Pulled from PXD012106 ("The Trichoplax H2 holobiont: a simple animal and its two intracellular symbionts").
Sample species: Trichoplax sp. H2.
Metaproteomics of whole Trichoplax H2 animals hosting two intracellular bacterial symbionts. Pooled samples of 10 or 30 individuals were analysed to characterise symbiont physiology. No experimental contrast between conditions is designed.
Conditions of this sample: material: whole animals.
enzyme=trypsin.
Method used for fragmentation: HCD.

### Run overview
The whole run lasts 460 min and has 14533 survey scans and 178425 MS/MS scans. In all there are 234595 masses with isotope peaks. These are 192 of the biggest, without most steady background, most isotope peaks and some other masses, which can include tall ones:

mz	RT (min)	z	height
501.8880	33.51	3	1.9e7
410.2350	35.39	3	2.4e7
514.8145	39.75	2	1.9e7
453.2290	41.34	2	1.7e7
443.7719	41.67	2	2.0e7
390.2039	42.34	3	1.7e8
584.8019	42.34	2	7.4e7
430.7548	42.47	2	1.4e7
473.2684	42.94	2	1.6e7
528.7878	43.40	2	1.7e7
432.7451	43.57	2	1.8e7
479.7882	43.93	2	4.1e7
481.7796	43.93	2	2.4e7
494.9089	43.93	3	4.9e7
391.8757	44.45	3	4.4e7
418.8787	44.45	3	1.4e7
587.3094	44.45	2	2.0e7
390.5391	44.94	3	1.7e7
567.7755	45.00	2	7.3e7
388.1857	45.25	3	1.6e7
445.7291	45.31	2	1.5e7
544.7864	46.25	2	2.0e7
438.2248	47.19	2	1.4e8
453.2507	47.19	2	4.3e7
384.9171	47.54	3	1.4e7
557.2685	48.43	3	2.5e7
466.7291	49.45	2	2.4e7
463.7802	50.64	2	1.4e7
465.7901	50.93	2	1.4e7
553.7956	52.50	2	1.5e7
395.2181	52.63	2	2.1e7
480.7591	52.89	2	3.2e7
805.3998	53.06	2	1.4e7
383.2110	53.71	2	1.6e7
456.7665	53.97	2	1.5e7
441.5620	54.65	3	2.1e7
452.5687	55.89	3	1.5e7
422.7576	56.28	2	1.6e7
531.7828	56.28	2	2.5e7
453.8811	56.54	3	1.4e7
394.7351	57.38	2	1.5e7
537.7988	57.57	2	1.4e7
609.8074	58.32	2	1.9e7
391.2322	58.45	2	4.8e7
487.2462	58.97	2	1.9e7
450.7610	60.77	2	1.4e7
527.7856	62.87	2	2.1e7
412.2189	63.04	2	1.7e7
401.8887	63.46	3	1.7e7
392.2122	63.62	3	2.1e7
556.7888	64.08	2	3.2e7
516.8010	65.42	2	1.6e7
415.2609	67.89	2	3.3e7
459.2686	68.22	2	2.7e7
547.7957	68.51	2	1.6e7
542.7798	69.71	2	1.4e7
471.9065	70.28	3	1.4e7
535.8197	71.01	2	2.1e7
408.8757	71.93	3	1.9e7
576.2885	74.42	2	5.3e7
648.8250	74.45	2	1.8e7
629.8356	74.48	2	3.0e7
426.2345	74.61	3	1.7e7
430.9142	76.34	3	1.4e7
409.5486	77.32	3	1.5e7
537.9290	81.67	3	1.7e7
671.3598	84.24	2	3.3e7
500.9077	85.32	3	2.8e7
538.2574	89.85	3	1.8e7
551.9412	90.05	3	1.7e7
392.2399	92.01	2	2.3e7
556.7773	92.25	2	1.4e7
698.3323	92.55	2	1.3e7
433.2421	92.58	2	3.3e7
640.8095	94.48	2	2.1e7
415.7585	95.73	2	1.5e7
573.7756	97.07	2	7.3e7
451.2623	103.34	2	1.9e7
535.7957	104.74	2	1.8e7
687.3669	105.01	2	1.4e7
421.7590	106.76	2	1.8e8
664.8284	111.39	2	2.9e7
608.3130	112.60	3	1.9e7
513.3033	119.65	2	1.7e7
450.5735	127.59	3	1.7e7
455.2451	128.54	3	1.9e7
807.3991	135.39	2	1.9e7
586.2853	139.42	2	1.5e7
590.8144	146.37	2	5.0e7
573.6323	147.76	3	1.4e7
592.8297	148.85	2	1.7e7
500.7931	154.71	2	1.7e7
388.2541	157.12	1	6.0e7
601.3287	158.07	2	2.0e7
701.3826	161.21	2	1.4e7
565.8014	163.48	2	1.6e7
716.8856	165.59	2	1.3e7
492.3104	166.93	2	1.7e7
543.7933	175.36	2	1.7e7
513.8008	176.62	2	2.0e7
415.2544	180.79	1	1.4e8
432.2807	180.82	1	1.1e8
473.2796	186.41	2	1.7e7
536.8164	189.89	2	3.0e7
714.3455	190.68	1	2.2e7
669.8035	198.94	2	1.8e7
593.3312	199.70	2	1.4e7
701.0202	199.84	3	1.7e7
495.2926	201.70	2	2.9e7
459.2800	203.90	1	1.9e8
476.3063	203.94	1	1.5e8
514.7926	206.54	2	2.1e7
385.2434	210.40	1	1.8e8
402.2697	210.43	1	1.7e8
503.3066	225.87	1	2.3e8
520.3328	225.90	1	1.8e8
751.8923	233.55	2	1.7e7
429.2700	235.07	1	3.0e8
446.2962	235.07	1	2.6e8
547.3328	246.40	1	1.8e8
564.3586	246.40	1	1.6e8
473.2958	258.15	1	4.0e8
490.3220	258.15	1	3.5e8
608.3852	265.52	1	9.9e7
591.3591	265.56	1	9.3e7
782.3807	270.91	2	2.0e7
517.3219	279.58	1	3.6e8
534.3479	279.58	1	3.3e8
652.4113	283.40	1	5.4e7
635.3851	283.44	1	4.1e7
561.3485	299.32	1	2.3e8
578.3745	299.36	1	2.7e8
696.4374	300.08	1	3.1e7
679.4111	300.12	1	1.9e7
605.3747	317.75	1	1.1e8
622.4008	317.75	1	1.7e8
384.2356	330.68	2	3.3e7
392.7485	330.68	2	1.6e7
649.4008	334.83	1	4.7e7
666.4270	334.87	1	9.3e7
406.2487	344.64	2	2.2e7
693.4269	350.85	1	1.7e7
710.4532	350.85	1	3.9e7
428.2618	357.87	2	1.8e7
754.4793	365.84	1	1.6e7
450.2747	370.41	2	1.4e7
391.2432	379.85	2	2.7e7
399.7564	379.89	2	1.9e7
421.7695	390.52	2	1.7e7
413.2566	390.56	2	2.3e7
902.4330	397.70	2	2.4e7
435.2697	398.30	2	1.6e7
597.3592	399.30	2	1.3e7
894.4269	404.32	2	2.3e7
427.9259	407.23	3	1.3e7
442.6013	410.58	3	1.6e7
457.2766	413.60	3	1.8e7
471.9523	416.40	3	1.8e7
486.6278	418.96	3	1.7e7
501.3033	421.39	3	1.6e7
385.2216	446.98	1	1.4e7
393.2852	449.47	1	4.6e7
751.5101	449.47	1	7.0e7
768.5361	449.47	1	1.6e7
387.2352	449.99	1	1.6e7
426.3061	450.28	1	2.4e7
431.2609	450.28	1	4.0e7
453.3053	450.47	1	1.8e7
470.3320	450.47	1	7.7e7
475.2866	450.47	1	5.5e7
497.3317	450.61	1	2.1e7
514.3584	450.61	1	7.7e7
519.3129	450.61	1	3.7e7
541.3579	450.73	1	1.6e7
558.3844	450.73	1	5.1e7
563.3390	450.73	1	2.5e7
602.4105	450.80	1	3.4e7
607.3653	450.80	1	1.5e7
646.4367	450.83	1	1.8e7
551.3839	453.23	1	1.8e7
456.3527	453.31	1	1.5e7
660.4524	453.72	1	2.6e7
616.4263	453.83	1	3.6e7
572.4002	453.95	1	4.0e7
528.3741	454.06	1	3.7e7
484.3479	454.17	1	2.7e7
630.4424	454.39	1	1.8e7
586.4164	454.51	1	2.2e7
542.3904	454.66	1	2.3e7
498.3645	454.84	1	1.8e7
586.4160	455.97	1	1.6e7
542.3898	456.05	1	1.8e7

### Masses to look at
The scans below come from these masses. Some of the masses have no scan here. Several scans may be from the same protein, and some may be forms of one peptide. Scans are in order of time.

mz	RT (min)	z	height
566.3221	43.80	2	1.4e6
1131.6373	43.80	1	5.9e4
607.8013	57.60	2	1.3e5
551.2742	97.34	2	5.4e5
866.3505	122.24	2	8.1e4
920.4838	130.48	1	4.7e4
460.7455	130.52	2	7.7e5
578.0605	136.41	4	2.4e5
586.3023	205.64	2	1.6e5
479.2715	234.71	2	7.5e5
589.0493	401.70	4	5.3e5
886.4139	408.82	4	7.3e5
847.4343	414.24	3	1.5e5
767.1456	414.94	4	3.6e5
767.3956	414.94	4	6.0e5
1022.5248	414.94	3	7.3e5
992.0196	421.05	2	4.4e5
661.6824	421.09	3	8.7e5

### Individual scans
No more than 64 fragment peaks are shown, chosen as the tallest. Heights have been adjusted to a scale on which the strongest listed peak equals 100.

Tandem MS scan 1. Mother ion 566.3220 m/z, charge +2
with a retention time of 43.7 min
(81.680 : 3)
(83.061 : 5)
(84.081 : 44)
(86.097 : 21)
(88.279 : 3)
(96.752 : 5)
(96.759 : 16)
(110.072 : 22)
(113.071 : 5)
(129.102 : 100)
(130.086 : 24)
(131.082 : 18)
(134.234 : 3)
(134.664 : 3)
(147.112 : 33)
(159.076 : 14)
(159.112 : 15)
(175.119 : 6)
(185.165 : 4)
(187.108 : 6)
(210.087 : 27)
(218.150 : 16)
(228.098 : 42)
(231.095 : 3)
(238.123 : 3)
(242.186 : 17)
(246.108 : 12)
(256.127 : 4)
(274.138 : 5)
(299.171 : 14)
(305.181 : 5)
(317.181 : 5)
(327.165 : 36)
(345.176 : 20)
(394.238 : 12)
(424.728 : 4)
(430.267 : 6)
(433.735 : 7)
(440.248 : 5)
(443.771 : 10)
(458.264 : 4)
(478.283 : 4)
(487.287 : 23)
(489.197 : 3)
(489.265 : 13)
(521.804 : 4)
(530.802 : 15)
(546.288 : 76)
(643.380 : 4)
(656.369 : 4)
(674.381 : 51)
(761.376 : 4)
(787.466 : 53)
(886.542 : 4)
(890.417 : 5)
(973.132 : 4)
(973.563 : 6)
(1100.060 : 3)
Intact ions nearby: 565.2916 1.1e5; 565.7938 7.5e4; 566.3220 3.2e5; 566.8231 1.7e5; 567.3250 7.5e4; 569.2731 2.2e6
Suggested sequence: ASSVLKGPSSAK (very high)
From: 6-phosphogluconate dehydrogenase, decarboxylating (TRIADDRAFT_64046, B3S0A8, Trichoplax adhaerens)
Annotation:
147.11: y1
218.15: y2
305.18: y3
489.27: y5
546.29: y6
674.38: y7
787.47: y8
394.24: y8²⁺
886.54: y9
443.77: y9²⁺
973.56: y10
487.29: y10²⁺
530.80: y11²⁺
159.08: b2
246.11: b3
345.18: b4
458.26: b5
643.38: b7
129.10: y1-H2O
130.09: y1-NH3
656.37: y7-H2O
478.28: y10-H2O²⁺
228.10: b3-H2O
327.17: b4-H2O
440.25: b5-H2O
131.08: a2
317.18: a4
430.27: a5
159.11: SV-CO internal
187.11: SV internal
242.19: LK internal
256.13: SSV-H2O internal
274.14: SSV internal
84.08: imm K-NH3
86.10: imm L/I

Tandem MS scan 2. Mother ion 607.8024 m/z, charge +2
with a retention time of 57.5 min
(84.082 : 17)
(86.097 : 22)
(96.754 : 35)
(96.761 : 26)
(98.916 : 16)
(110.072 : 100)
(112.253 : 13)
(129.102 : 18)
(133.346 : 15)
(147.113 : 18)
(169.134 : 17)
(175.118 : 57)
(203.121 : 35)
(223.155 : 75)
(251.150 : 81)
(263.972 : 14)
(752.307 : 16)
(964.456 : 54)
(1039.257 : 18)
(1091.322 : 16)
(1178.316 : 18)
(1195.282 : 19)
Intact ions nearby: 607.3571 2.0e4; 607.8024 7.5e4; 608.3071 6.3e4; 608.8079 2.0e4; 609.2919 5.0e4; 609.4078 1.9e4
Suggested sequence: HLLVTC[+57.0215]SNDR (high)
From: FYVE-type domain-containing protein (TRIADDRAFT_29458, B3S5Y0, Trichoplax adhaerens)
Annotation:
175.12: y1
752.31: y6
964.46: y8
251.15: b2
223.16: a2
86.10: imm L/I
110.07: imm H

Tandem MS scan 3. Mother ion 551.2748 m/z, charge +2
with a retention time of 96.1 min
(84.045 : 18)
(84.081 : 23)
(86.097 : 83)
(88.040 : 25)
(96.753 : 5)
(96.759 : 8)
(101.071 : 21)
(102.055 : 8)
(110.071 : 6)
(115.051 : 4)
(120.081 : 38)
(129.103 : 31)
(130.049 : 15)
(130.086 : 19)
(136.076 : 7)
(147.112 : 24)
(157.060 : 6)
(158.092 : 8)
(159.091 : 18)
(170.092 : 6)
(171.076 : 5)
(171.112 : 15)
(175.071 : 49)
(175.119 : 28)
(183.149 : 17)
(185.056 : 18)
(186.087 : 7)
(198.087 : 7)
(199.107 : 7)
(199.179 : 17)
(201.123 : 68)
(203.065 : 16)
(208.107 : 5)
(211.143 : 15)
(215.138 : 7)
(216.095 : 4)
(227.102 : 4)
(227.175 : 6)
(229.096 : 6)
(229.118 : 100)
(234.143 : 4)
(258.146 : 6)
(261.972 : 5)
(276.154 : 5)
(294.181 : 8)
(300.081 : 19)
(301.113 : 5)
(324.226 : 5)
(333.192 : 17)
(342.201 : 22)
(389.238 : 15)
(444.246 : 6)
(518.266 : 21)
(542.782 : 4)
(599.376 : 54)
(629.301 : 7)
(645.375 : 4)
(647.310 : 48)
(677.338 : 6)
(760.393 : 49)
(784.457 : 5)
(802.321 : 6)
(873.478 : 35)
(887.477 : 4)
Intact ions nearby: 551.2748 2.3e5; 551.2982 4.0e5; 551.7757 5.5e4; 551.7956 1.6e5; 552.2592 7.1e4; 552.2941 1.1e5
Suggested sequence: DSDGQPLLEK (very high)
From: 6-phosphogluconate dehydrogenase, decarboxylating (TRIADDRAFT_64046, B3S0A8, Trichoplax adhaerens)
Annotation:
147.11: y1
276.15: y2
389.24: y3
599.38: y5
784.46: y7
203.07: b2
129.10: y1-H2O
130.09: y1-NH3
258.15: y2-H2O
185.06: b2-H2O
300.08: b3-H2O
88.04: a1
175.07: a2
301.11: DGQ internal
324.23: PLL internal
84.05: imm E-H2O
84.08: imm K-NH3
86.10: imm L/I
101.07: imm Q
102.06: imm E
Likely interfering peptide: VEILETNQR/2 at m/z 551.30, with y1 175.12, b2 229.12, b3 342.20, y4 518.27, y5 647.31, y6 760.39, y7 873.48

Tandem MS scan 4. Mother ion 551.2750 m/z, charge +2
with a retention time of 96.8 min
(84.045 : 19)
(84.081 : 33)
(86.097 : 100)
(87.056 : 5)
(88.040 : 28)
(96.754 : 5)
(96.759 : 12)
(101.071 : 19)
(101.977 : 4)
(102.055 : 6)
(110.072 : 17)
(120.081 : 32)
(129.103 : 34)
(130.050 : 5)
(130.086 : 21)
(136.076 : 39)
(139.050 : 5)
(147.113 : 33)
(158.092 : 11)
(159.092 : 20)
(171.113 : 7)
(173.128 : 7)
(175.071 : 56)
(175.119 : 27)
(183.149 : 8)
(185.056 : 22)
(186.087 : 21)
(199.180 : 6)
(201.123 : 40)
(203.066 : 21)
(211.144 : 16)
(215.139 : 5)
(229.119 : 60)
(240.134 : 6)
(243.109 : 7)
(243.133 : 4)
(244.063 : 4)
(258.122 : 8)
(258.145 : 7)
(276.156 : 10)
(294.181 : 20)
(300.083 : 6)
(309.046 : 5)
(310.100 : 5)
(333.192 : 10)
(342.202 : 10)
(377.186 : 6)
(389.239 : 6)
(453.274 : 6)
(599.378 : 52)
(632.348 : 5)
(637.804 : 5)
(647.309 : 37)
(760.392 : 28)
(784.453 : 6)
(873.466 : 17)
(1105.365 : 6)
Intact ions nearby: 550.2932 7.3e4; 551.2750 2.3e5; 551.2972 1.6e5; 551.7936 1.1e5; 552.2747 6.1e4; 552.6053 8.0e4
The same precursor as scan 3. The peaks in common include that scan's b2, y1, y2, y3, y5 and y7.
Suggested sequence: DSDGQPLLEK (very high)
From: 6-phosphogluconate dehydrogenase, decarboxylating (TRIADDRAFT_64046, B3S0A8, Trichoplax adhaerens)
Annotation:
147.11: y1
276.16: y2
389.24: y3
599.38: y5
784.45: y7
203.07: b2
129.10: y1-H2O
130.09: y1-NH3
258.15: y2-H2O
185.06: b2-H2O
300.08: b3-H2O
88.04: a1
175.07: a2
84.05: imm E-H2O
84.08: imm K-NH3
86.10: imm L/I
101.07: imm Q
102.06: imm E

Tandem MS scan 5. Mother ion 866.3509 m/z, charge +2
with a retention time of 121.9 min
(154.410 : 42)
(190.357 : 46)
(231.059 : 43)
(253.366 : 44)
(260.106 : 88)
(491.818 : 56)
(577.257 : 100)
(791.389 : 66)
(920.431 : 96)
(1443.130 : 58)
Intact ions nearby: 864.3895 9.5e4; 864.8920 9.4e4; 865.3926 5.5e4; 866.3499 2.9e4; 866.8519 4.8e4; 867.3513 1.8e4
Suggested sequence: VC[+57.0215]NDC[+57.0215]YETITDADR (high)
From: FYVE-type domain-containing protein (TRIADDRAFT_29458, B3S5Y0, Trichoplax adhaerens)
Annotation:
577.26: y5
791.39: y7
920.43: y8
260.11: b2

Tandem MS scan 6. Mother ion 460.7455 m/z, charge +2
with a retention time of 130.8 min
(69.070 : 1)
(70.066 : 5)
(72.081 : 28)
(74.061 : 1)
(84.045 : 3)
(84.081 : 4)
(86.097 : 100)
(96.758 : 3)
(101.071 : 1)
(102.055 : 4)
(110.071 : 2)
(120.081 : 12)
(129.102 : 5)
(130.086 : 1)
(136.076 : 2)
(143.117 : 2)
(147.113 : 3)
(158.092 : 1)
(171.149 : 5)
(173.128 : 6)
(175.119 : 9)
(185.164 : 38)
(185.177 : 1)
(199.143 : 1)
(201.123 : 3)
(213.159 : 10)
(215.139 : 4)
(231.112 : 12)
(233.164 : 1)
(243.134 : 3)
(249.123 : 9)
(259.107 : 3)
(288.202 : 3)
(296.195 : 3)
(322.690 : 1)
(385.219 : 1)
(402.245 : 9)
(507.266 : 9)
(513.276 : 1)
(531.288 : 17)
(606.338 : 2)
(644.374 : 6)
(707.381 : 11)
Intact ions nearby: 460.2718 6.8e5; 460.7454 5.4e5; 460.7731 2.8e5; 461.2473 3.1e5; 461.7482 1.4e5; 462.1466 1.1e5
Suggested sequence: EFIENIR (very high)
From: 6-phosphogluconate dehydrogenase, decarboxylating (TRIADDRAFT_64046, B3S0A8, Trichoplax adhaerens)
Annotation:
175.12: y1
288.20: y2
402.25: y3
531.29: y4
644.37: y5
322.69: y5²⁺
158.09: y1-NH3
385.22: y3-NH3
513.28: y4-H2O
259.11: b2-H2O
102.06: a1
249.12: a2
215.14: IE-CO internal
243.13: IE internal
84.05: imm E-H2O
86.10: imm L/I
120.08: imm F

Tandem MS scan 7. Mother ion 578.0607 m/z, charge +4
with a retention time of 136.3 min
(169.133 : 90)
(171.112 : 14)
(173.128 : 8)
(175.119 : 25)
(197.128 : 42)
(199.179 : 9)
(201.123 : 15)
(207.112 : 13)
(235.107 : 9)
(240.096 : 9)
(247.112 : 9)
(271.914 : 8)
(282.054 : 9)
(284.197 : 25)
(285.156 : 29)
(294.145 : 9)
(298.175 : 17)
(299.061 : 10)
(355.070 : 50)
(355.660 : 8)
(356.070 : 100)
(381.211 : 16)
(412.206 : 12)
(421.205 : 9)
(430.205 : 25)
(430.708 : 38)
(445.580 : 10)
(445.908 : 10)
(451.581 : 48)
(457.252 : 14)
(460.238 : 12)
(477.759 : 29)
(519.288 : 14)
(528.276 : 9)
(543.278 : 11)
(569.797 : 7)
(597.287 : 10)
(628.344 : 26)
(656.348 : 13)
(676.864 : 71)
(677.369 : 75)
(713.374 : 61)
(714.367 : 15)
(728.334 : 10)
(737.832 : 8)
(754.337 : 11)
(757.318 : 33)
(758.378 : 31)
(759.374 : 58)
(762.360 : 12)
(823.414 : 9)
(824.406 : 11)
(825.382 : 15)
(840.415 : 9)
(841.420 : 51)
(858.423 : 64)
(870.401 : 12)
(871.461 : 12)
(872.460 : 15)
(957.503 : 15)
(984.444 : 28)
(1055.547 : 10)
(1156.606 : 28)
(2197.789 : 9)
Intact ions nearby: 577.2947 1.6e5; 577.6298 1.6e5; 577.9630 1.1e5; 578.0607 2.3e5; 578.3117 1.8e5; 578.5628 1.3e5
Suggested sequence: VKDNNSSLVPVTTLQGHSGSIR (very high)
From: FYVE-type domain-containing protein (TRIADDRAFT_29458, B3S5Y0, Trichoplax adhaerens)
Annotation:
175.12: y1
519.29: y5
656.35: y6
713.37: y7
841.42: y8
477.76: y9²⁺
1055.55: y10
528.28: y10²⁺
1156.61: y11
628.34: y12²⁺
676.86: y13²⁺
451.58: y13³⁺
858.42: b8
957.50: b9
823.41: y8-H2O
824.41: y8-NH3
412.21: y8-H2O²⁺
569.80: y11-H2O²⁺
728.33: b7-NH3
840.42: b8-H2O
421.21: b8-NH3²⁺
298.18: PVT internal
677.37: y13²⁺ isotope

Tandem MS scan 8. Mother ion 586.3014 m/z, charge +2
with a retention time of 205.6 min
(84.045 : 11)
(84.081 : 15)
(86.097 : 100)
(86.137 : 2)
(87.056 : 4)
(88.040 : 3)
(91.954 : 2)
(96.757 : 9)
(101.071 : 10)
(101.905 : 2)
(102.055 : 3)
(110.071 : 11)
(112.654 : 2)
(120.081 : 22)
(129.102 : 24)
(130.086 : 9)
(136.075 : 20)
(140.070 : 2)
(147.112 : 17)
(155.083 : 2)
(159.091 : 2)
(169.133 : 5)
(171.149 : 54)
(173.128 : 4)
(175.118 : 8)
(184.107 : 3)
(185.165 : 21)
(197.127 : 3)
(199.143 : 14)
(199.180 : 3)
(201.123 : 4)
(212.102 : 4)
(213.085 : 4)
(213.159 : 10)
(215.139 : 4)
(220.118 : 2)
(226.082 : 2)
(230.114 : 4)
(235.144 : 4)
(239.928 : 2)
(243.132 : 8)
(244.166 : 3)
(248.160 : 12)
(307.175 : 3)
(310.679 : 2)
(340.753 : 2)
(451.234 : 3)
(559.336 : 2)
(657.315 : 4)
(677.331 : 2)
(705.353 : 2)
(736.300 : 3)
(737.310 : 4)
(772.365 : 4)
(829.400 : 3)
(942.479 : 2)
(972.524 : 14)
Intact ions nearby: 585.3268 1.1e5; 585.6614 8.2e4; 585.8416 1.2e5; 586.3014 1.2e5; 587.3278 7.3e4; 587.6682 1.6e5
Suggested sequence: QTLATFFDTK (high)
From: FYVE-type domain-containing protein (TRIADDRAFT_29458, B3S5Y0, Trichoplax adhaerens)
Annotation:
147.11: y1
248.16: y2
657.32: y5
829.40: y7
942.48: y8
230.11: b2
129.10: y1-H2O
130.09: y1-NH3
212.10: b2-H2O
213.09: b2-NH3
101.07: a1
84.05: imm Q-NH3
84.08: imm K-NH3
86.10: imm L/I
88.04: imm D
120.08: imm F

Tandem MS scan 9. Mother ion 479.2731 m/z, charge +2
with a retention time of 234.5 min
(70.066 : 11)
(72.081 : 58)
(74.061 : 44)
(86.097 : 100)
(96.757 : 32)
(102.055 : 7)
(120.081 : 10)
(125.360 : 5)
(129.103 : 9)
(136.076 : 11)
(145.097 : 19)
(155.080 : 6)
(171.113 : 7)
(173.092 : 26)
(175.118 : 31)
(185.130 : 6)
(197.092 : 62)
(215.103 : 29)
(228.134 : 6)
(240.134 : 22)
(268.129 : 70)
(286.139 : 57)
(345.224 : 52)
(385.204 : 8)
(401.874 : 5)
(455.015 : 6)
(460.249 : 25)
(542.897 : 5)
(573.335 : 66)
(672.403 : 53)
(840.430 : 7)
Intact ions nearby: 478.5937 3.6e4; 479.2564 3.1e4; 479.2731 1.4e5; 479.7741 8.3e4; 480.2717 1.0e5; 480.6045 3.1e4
Suggested sequence: [+42.0106]-ATAVIDGIR (very high)
From: FYVE-type domain-containing protein (TRIADDRAFT_29458, B3S5Y0, Trichoplax adhaerens)
Annotation:
175.12: y1
345.22: y3
460.25: y4
573.34: y5
672.40: y6
215.10: b2
286.14: b3
385.20: b4
197.09: b2-H2O
268.13: b3-H2O
145.10: TA-CO internal
155.08: TA-H2O internal
171.11: AV internal
173.09: TA internal
72.08: imm V
74.06: imm T
86.10: imm L/I

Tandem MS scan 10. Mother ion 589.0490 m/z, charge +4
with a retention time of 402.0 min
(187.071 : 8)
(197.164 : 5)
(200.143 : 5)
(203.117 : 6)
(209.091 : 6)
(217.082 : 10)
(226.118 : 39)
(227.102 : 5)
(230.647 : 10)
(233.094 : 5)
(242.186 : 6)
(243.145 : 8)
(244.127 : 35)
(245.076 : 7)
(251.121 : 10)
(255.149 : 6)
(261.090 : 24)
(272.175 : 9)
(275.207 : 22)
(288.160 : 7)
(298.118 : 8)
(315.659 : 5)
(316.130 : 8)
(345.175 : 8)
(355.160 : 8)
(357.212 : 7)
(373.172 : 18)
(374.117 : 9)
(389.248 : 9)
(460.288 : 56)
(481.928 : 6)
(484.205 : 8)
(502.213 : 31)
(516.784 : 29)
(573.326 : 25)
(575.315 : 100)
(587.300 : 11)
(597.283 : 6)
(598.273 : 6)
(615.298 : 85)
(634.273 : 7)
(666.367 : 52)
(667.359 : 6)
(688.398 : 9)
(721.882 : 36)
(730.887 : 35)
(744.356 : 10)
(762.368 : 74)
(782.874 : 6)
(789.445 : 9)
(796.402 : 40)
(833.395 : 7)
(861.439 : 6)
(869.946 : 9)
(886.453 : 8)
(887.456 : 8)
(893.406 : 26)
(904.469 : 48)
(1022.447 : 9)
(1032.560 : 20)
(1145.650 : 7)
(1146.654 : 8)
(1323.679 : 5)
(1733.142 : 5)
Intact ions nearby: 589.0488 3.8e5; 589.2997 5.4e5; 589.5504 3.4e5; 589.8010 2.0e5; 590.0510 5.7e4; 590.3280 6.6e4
Suggested sequence: not identified

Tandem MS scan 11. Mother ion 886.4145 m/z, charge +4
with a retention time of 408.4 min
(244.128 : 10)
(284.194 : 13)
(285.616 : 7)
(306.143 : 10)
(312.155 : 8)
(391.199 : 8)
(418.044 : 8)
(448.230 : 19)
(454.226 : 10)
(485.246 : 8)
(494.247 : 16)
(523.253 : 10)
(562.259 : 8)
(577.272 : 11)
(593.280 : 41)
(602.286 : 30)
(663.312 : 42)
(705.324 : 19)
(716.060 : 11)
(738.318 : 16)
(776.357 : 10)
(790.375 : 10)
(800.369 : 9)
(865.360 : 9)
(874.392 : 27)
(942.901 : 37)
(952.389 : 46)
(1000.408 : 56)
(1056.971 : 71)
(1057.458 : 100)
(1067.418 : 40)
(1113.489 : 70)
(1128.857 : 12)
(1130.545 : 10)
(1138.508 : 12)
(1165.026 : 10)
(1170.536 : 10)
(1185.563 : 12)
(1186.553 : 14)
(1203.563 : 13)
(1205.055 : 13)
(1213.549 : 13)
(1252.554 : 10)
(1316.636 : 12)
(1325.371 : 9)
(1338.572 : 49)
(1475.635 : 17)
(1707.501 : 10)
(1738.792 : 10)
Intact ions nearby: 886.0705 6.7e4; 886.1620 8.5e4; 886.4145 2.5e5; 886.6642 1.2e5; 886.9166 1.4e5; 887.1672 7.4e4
Suggested sequence: SAFDKNPNLESLLLDDFFHSAIDSC[+57.0215]QESWR isolated at M+1 (very high)
From: 6-phosphogluconate dehydrogenase, decarboxylating (TRIADDRAFT_64046, B3S0A8, Trichoplax adhaerens)
Annotation:
448.23: y3
577.27: y4
705.32: y5
865.36: y6
952.39: y7
1067.42: y8
1338.57: y11
1475.64: y12
738.32: y12²⁺
942.90: y15²⁺
1000.41: y16²⁺
1056.97: y17²⁺
1113.49: y18²⁺
1213.55: y20²⁺
306.14: b3
663.31: b6
874.39: b8
494.25: b9²⁺
1203.56: b11
602.29: b11²⁺
1316.64: b12
1205.06: y20-NH3²⁺
485.25: b9-H2O²⁺
1185.56: b11-H2O
1186.55: b11-NH3
593.28: b11-H2O²⁺
244.13: DK internal
391.20: FDK internal
454.23: PNLE internal

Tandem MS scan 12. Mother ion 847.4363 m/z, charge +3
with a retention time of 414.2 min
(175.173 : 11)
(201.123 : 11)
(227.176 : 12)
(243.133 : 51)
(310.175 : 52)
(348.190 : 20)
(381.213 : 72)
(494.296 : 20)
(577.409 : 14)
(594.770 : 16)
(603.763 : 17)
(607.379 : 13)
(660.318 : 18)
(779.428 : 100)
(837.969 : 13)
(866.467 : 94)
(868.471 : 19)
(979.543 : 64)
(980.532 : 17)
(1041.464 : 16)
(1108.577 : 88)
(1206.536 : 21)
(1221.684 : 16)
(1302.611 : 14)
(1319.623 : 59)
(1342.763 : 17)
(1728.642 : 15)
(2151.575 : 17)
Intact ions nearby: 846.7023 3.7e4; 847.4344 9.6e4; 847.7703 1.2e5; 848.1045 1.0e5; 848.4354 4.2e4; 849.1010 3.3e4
Suggested sequence: EWNKGELDSFLIEISGDILAYK (high)
From: 6-phosphogluconate dehydrogenase, decarboxylating (TRIADDRAFT_64046, B3S0A8, Trichoplax adhaerens)
Annotation:
310.18: y2
381.21: y3
494.30: y4
607.38: y5
779.43: y7
866.47: y8
979.54: y9
1108.58: y10
1221.68: y11
1206.54: b10
1319.62: b11
660.32: b11²⁺
1041.46: b9-H2O
594.77: b10-H2O²⁺
1302.61: b11-NH3
201.12: IS internal
227.18: LI internal
243.13: EL internal
348.19: SFL internal

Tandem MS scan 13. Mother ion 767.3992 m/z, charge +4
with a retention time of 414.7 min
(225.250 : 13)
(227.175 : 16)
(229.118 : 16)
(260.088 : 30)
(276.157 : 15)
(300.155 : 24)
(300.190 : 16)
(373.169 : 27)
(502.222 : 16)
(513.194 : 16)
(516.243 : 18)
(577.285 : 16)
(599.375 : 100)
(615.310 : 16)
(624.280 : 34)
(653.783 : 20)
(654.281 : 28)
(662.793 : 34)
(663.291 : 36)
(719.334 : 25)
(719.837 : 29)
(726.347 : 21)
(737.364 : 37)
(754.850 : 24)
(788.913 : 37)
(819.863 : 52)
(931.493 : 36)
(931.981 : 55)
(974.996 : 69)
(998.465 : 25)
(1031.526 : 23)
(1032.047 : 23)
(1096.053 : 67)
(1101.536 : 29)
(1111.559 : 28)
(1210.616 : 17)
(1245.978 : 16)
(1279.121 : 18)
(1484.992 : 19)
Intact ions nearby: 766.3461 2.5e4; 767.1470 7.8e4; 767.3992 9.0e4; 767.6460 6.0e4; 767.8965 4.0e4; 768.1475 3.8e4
Suggested sequence: GELDSFLIEISGDILAYKDSDGQPLLEK isolated at M+1 (high)
From: 6-phosphogluconate dehydrogenase, decarboxylating (TRIADDRAFT_64046, B3S0A8, Trichoplax adhaerens)
Annotation:
276.16: y2
599.38: y5
300.19: y5²⁺
1101.54: y10
788.91: y14²⁺
931.49: y17²⁺
975.00: y18²⁺
1031.53: y19²⁺
1096.05: y20²⁺
300.16: b3
502.22: b5
260.09: SGD internal
373.17: ISGD internal

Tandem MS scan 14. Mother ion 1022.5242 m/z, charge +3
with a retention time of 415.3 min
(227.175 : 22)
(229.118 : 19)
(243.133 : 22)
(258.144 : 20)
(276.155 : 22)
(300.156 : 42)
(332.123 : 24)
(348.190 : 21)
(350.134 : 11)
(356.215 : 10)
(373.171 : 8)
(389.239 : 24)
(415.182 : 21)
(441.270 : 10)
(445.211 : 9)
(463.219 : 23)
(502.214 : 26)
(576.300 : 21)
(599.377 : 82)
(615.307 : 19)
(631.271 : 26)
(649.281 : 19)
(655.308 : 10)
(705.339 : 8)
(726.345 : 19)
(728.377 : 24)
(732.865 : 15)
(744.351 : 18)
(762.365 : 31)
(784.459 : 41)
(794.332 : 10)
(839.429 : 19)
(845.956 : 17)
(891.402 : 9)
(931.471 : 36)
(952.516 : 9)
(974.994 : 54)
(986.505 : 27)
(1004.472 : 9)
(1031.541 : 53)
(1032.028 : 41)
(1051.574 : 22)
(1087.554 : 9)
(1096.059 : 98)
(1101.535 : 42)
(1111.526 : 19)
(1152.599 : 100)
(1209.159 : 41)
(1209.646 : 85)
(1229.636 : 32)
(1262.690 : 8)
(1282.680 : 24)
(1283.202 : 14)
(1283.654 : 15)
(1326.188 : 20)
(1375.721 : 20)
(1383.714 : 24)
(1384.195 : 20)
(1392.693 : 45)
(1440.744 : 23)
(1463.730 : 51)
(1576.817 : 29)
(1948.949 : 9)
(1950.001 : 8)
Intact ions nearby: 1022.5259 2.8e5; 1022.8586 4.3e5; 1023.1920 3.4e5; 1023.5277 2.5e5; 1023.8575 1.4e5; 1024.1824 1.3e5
Relative to scan 4, this peptide measures about 1964.02 Da heavier. The peaks in common include scan 4's y2, y3, y5 and y7.
Suggested sequence: GELDSFLIEISGDILAYKDSDGQPLLEK (very high)
From: 6-phosphogluconate dehydrogenase, decarboxylating (TRIADDRAFT_64046, B3S0A8, Trichoplax adhaerens)
Annotation:
276.16: y2
389.24: y3
599.38: y5
784.46: y7
986.51: y9
1101.54: y10
1229.64: y11
1392.69: y12
1463.73: y13
1576.82: y14
931.47: y17²⁺
1948.95: y18
974.99: y18²⁺
1031.54: y19²⁺
1096.06: y20²⁺
1152.60: y21²⁺
1209.16: y22²⁺
1282.68: y23²⁺
1326.19: y24²⁺
1383.71: y25²⁺
300.16: b3
415.18: b4
502.21: b5
649.28: b6
762.37: b7
258.14: y2-H2O
1087.55: y20-NH3²⁺
631.27: b6-H2O
744.35: b7-H2O
1032.03: b19-NH3²⁺
227.18: LI internal
229.12: LD internal
243.13: EL internal
332.12: DSF-H2O internal
348.19: SFL internal
350.13: DSF internal
356.22: LIE internal
373.17: ISGD internal
463.22: LDSF internal

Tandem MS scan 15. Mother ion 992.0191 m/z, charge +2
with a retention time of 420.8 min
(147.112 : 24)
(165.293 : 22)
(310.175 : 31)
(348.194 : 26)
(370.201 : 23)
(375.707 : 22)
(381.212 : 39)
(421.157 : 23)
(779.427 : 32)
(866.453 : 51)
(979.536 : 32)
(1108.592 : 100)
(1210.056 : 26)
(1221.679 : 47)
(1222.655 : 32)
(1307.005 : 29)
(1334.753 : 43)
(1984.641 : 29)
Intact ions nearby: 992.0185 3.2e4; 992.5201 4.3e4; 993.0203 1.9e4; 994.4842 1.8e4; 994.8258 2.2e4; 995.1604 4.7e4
Compared with scan 12, this peptide measures about 557.26 Da lighter. The peaks in common include that scan's y2, y3, y7, y8, y9, y10 and y11.
Suggested sequence: GELDSFLIEISGDILAYK (very high)
From: 6-phosphogluconate dehydrogenase, decarboxylating (TRIADDRAFT_64046, B3S0A8, Trichoplax adhaerens)
Annotation:
147.11: y1
310.18: y2
381.21: y3
779.43: y7
866.45: y8
979.54: y9
1108.59: y10
1221.68: y11
1334.75: y12
348.19: SFL internal

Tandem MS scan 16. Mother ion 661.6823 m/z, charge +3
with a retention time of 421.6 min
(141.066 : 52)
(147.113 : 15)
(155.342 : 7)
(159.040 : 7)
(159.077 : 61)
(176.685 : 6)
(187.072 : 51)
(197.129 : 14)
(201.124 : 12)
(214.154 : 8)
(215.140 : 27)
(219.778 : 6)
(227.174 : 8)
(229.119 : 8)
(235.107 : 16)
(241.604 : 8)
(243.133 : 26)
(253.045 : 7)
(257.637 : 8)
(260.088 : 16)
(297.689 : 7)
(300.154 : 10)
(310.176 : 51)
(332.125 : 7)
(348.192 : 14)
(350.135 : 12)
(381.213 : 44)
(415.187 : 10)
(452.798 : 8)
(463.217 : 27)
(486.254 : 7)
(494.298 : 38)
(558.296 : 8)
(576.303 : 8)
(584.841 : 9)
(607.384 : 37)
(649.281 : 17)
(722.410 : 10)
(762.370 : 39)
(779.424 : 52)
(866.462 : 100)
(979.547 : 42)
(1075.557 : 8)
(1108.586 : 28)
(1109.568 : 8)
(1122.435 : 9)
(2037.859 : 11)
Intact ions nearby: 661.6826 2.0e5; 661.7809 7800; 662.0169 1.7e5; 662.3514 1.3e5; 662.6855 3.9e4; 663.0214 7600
The same neutral mass as scan 15, at another charge. Recurring here: that scan's y1, y2, y3, y7, y8, y9 and y10.
Suggested sequence: GELDSFLIEISGDILAYK (very high)
From: 6-phosphogluconate dehydrogenase, decarboxylating (TRIADDRAFT_64046, B3S0A8, Trichoplax adhaerens)
Annotation:
147.11: y1
310.18: y2
381.21: y3
494.30: y4
607.38: y5
722.41: y6
779.42: y7
866.46: y8
979.55: y9
1108.59: y10
187.07: b2
300.15: b3
415.19: b4
649.28: b6
762.37: b7
159.08: a2
201.12: IS internal
215.14: EL-CO internal
227.17: LI internal
229.12: LD internal
235.11: SF internal
243.13: EL internal
260.09: SGD internal
332.13: DSF-H2O internal
348.19: SFL internal
350.14: DSF internal
463.22: LDSF internal

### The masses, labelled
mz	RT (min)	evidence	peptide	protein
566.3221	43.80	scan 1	ASSVLKGPSSAK	6-phosphogluconate dehydrogenase, decarboxylating (B3S0A8)
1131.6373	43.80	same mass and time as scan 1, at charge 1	ASSVLKGPSSAK	6-phosphogluconate dehydrogenase, decarboxylating (B3S0A8)
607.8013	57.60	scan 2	HLLVTC[+57.0215]SNDR	FYVE-type domain-containing protein (B3S5Y0)
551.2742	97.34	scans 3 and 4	DSDGQPLLEK	6-phosphogluconate dehydrogenase, decarboxylating (B3S0A8)
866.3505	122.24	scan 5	VC[+57.0215]NDC[+57.0215]YETITDADR	FYVE-type domain-containing protein (B3S5Y0)
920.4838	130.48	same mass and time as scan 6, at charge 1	EFIENIR	6-phosphogluconate dehydrogenase, decarboxylating (B3S0A8)
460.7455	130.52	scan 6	EFIENIR	6-phosphogluconate dehydrogenase, decarboxylating (B3S0A8)
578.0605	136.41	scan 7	VKDNNSSLVPVTTLQGHSGSIR	FYVE-type domain-containing protein (B3S5Y0)
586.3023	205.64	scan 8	QTLATFFDTK	FYVE-type domain-containing protein (B3S5Y0)
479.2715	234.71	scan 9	[+42.0106]-ATAVIDGIR	FYVE-type domain-containing protein (B3S5Y0)
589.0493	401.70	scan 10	unknown	-
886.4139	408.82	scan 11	SAFDKNPNLESLLLDDFFHSAIDSC[+57.0215]QESWR isolated at M+1	6-phosphogluconate dehydrogenase, decarboxylating (B3S0A8)
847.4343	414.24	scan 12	EWNKGELDSFLIEISGDILAYK	6-phosphogluconate dehydrogenase, decarboxylating (B3S0A8)
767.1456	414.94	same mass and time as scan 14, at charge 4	GELDSFLIEISGDILAYKDSDGQPLLEK	6-phosphogluconate dehydrogenase, decarboxylating (B3S0A8)
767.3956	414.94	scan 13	GELDSFLIEISGDILAYKDSDGQPLLEK isolated at M+1	6-phosphogluconate dehydrogenase, decarboxylating (B3S0A8)
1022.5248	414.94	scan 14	GELDSFLIEISGDILAYKDSDGQPLLEK	6-phosphogluconate dehydrogenase, decarboxylating (B3S0A8)
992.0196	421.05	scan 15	GELDSFLIEISGDILAYK	6-phosphogluconate dehydrogenase, decarboxylating (B3S0A8)
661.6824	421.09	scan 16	GELDSFLIEISGDILAYK	6-phosphogluconate dehydrogenase, decarboxylating (B3S0A8)

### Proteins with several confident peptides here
- Scans 1, 3, 4, 6, 11, 12, 13, 14, 15 and 16: 7 peptides of 6-phosphogluconate dehydrogenase, decarboxylating (TRIADDRAFT_64046, B3S0A8, Trichoplax adhaerens). These scans cover residues 225-256, 303-314, 321-327 and 381-410 of its 486 residues.
- Scans 2, 5, 7, 8 and 9: 5 peptides of FYVE-type domain-containing protein (TRIADDRAFT_29458, B3S5Y0, Trichoplax adhaerens). These scans cover residues 2-10, 184-205, 345-368 and 381-390 of its 401 residues.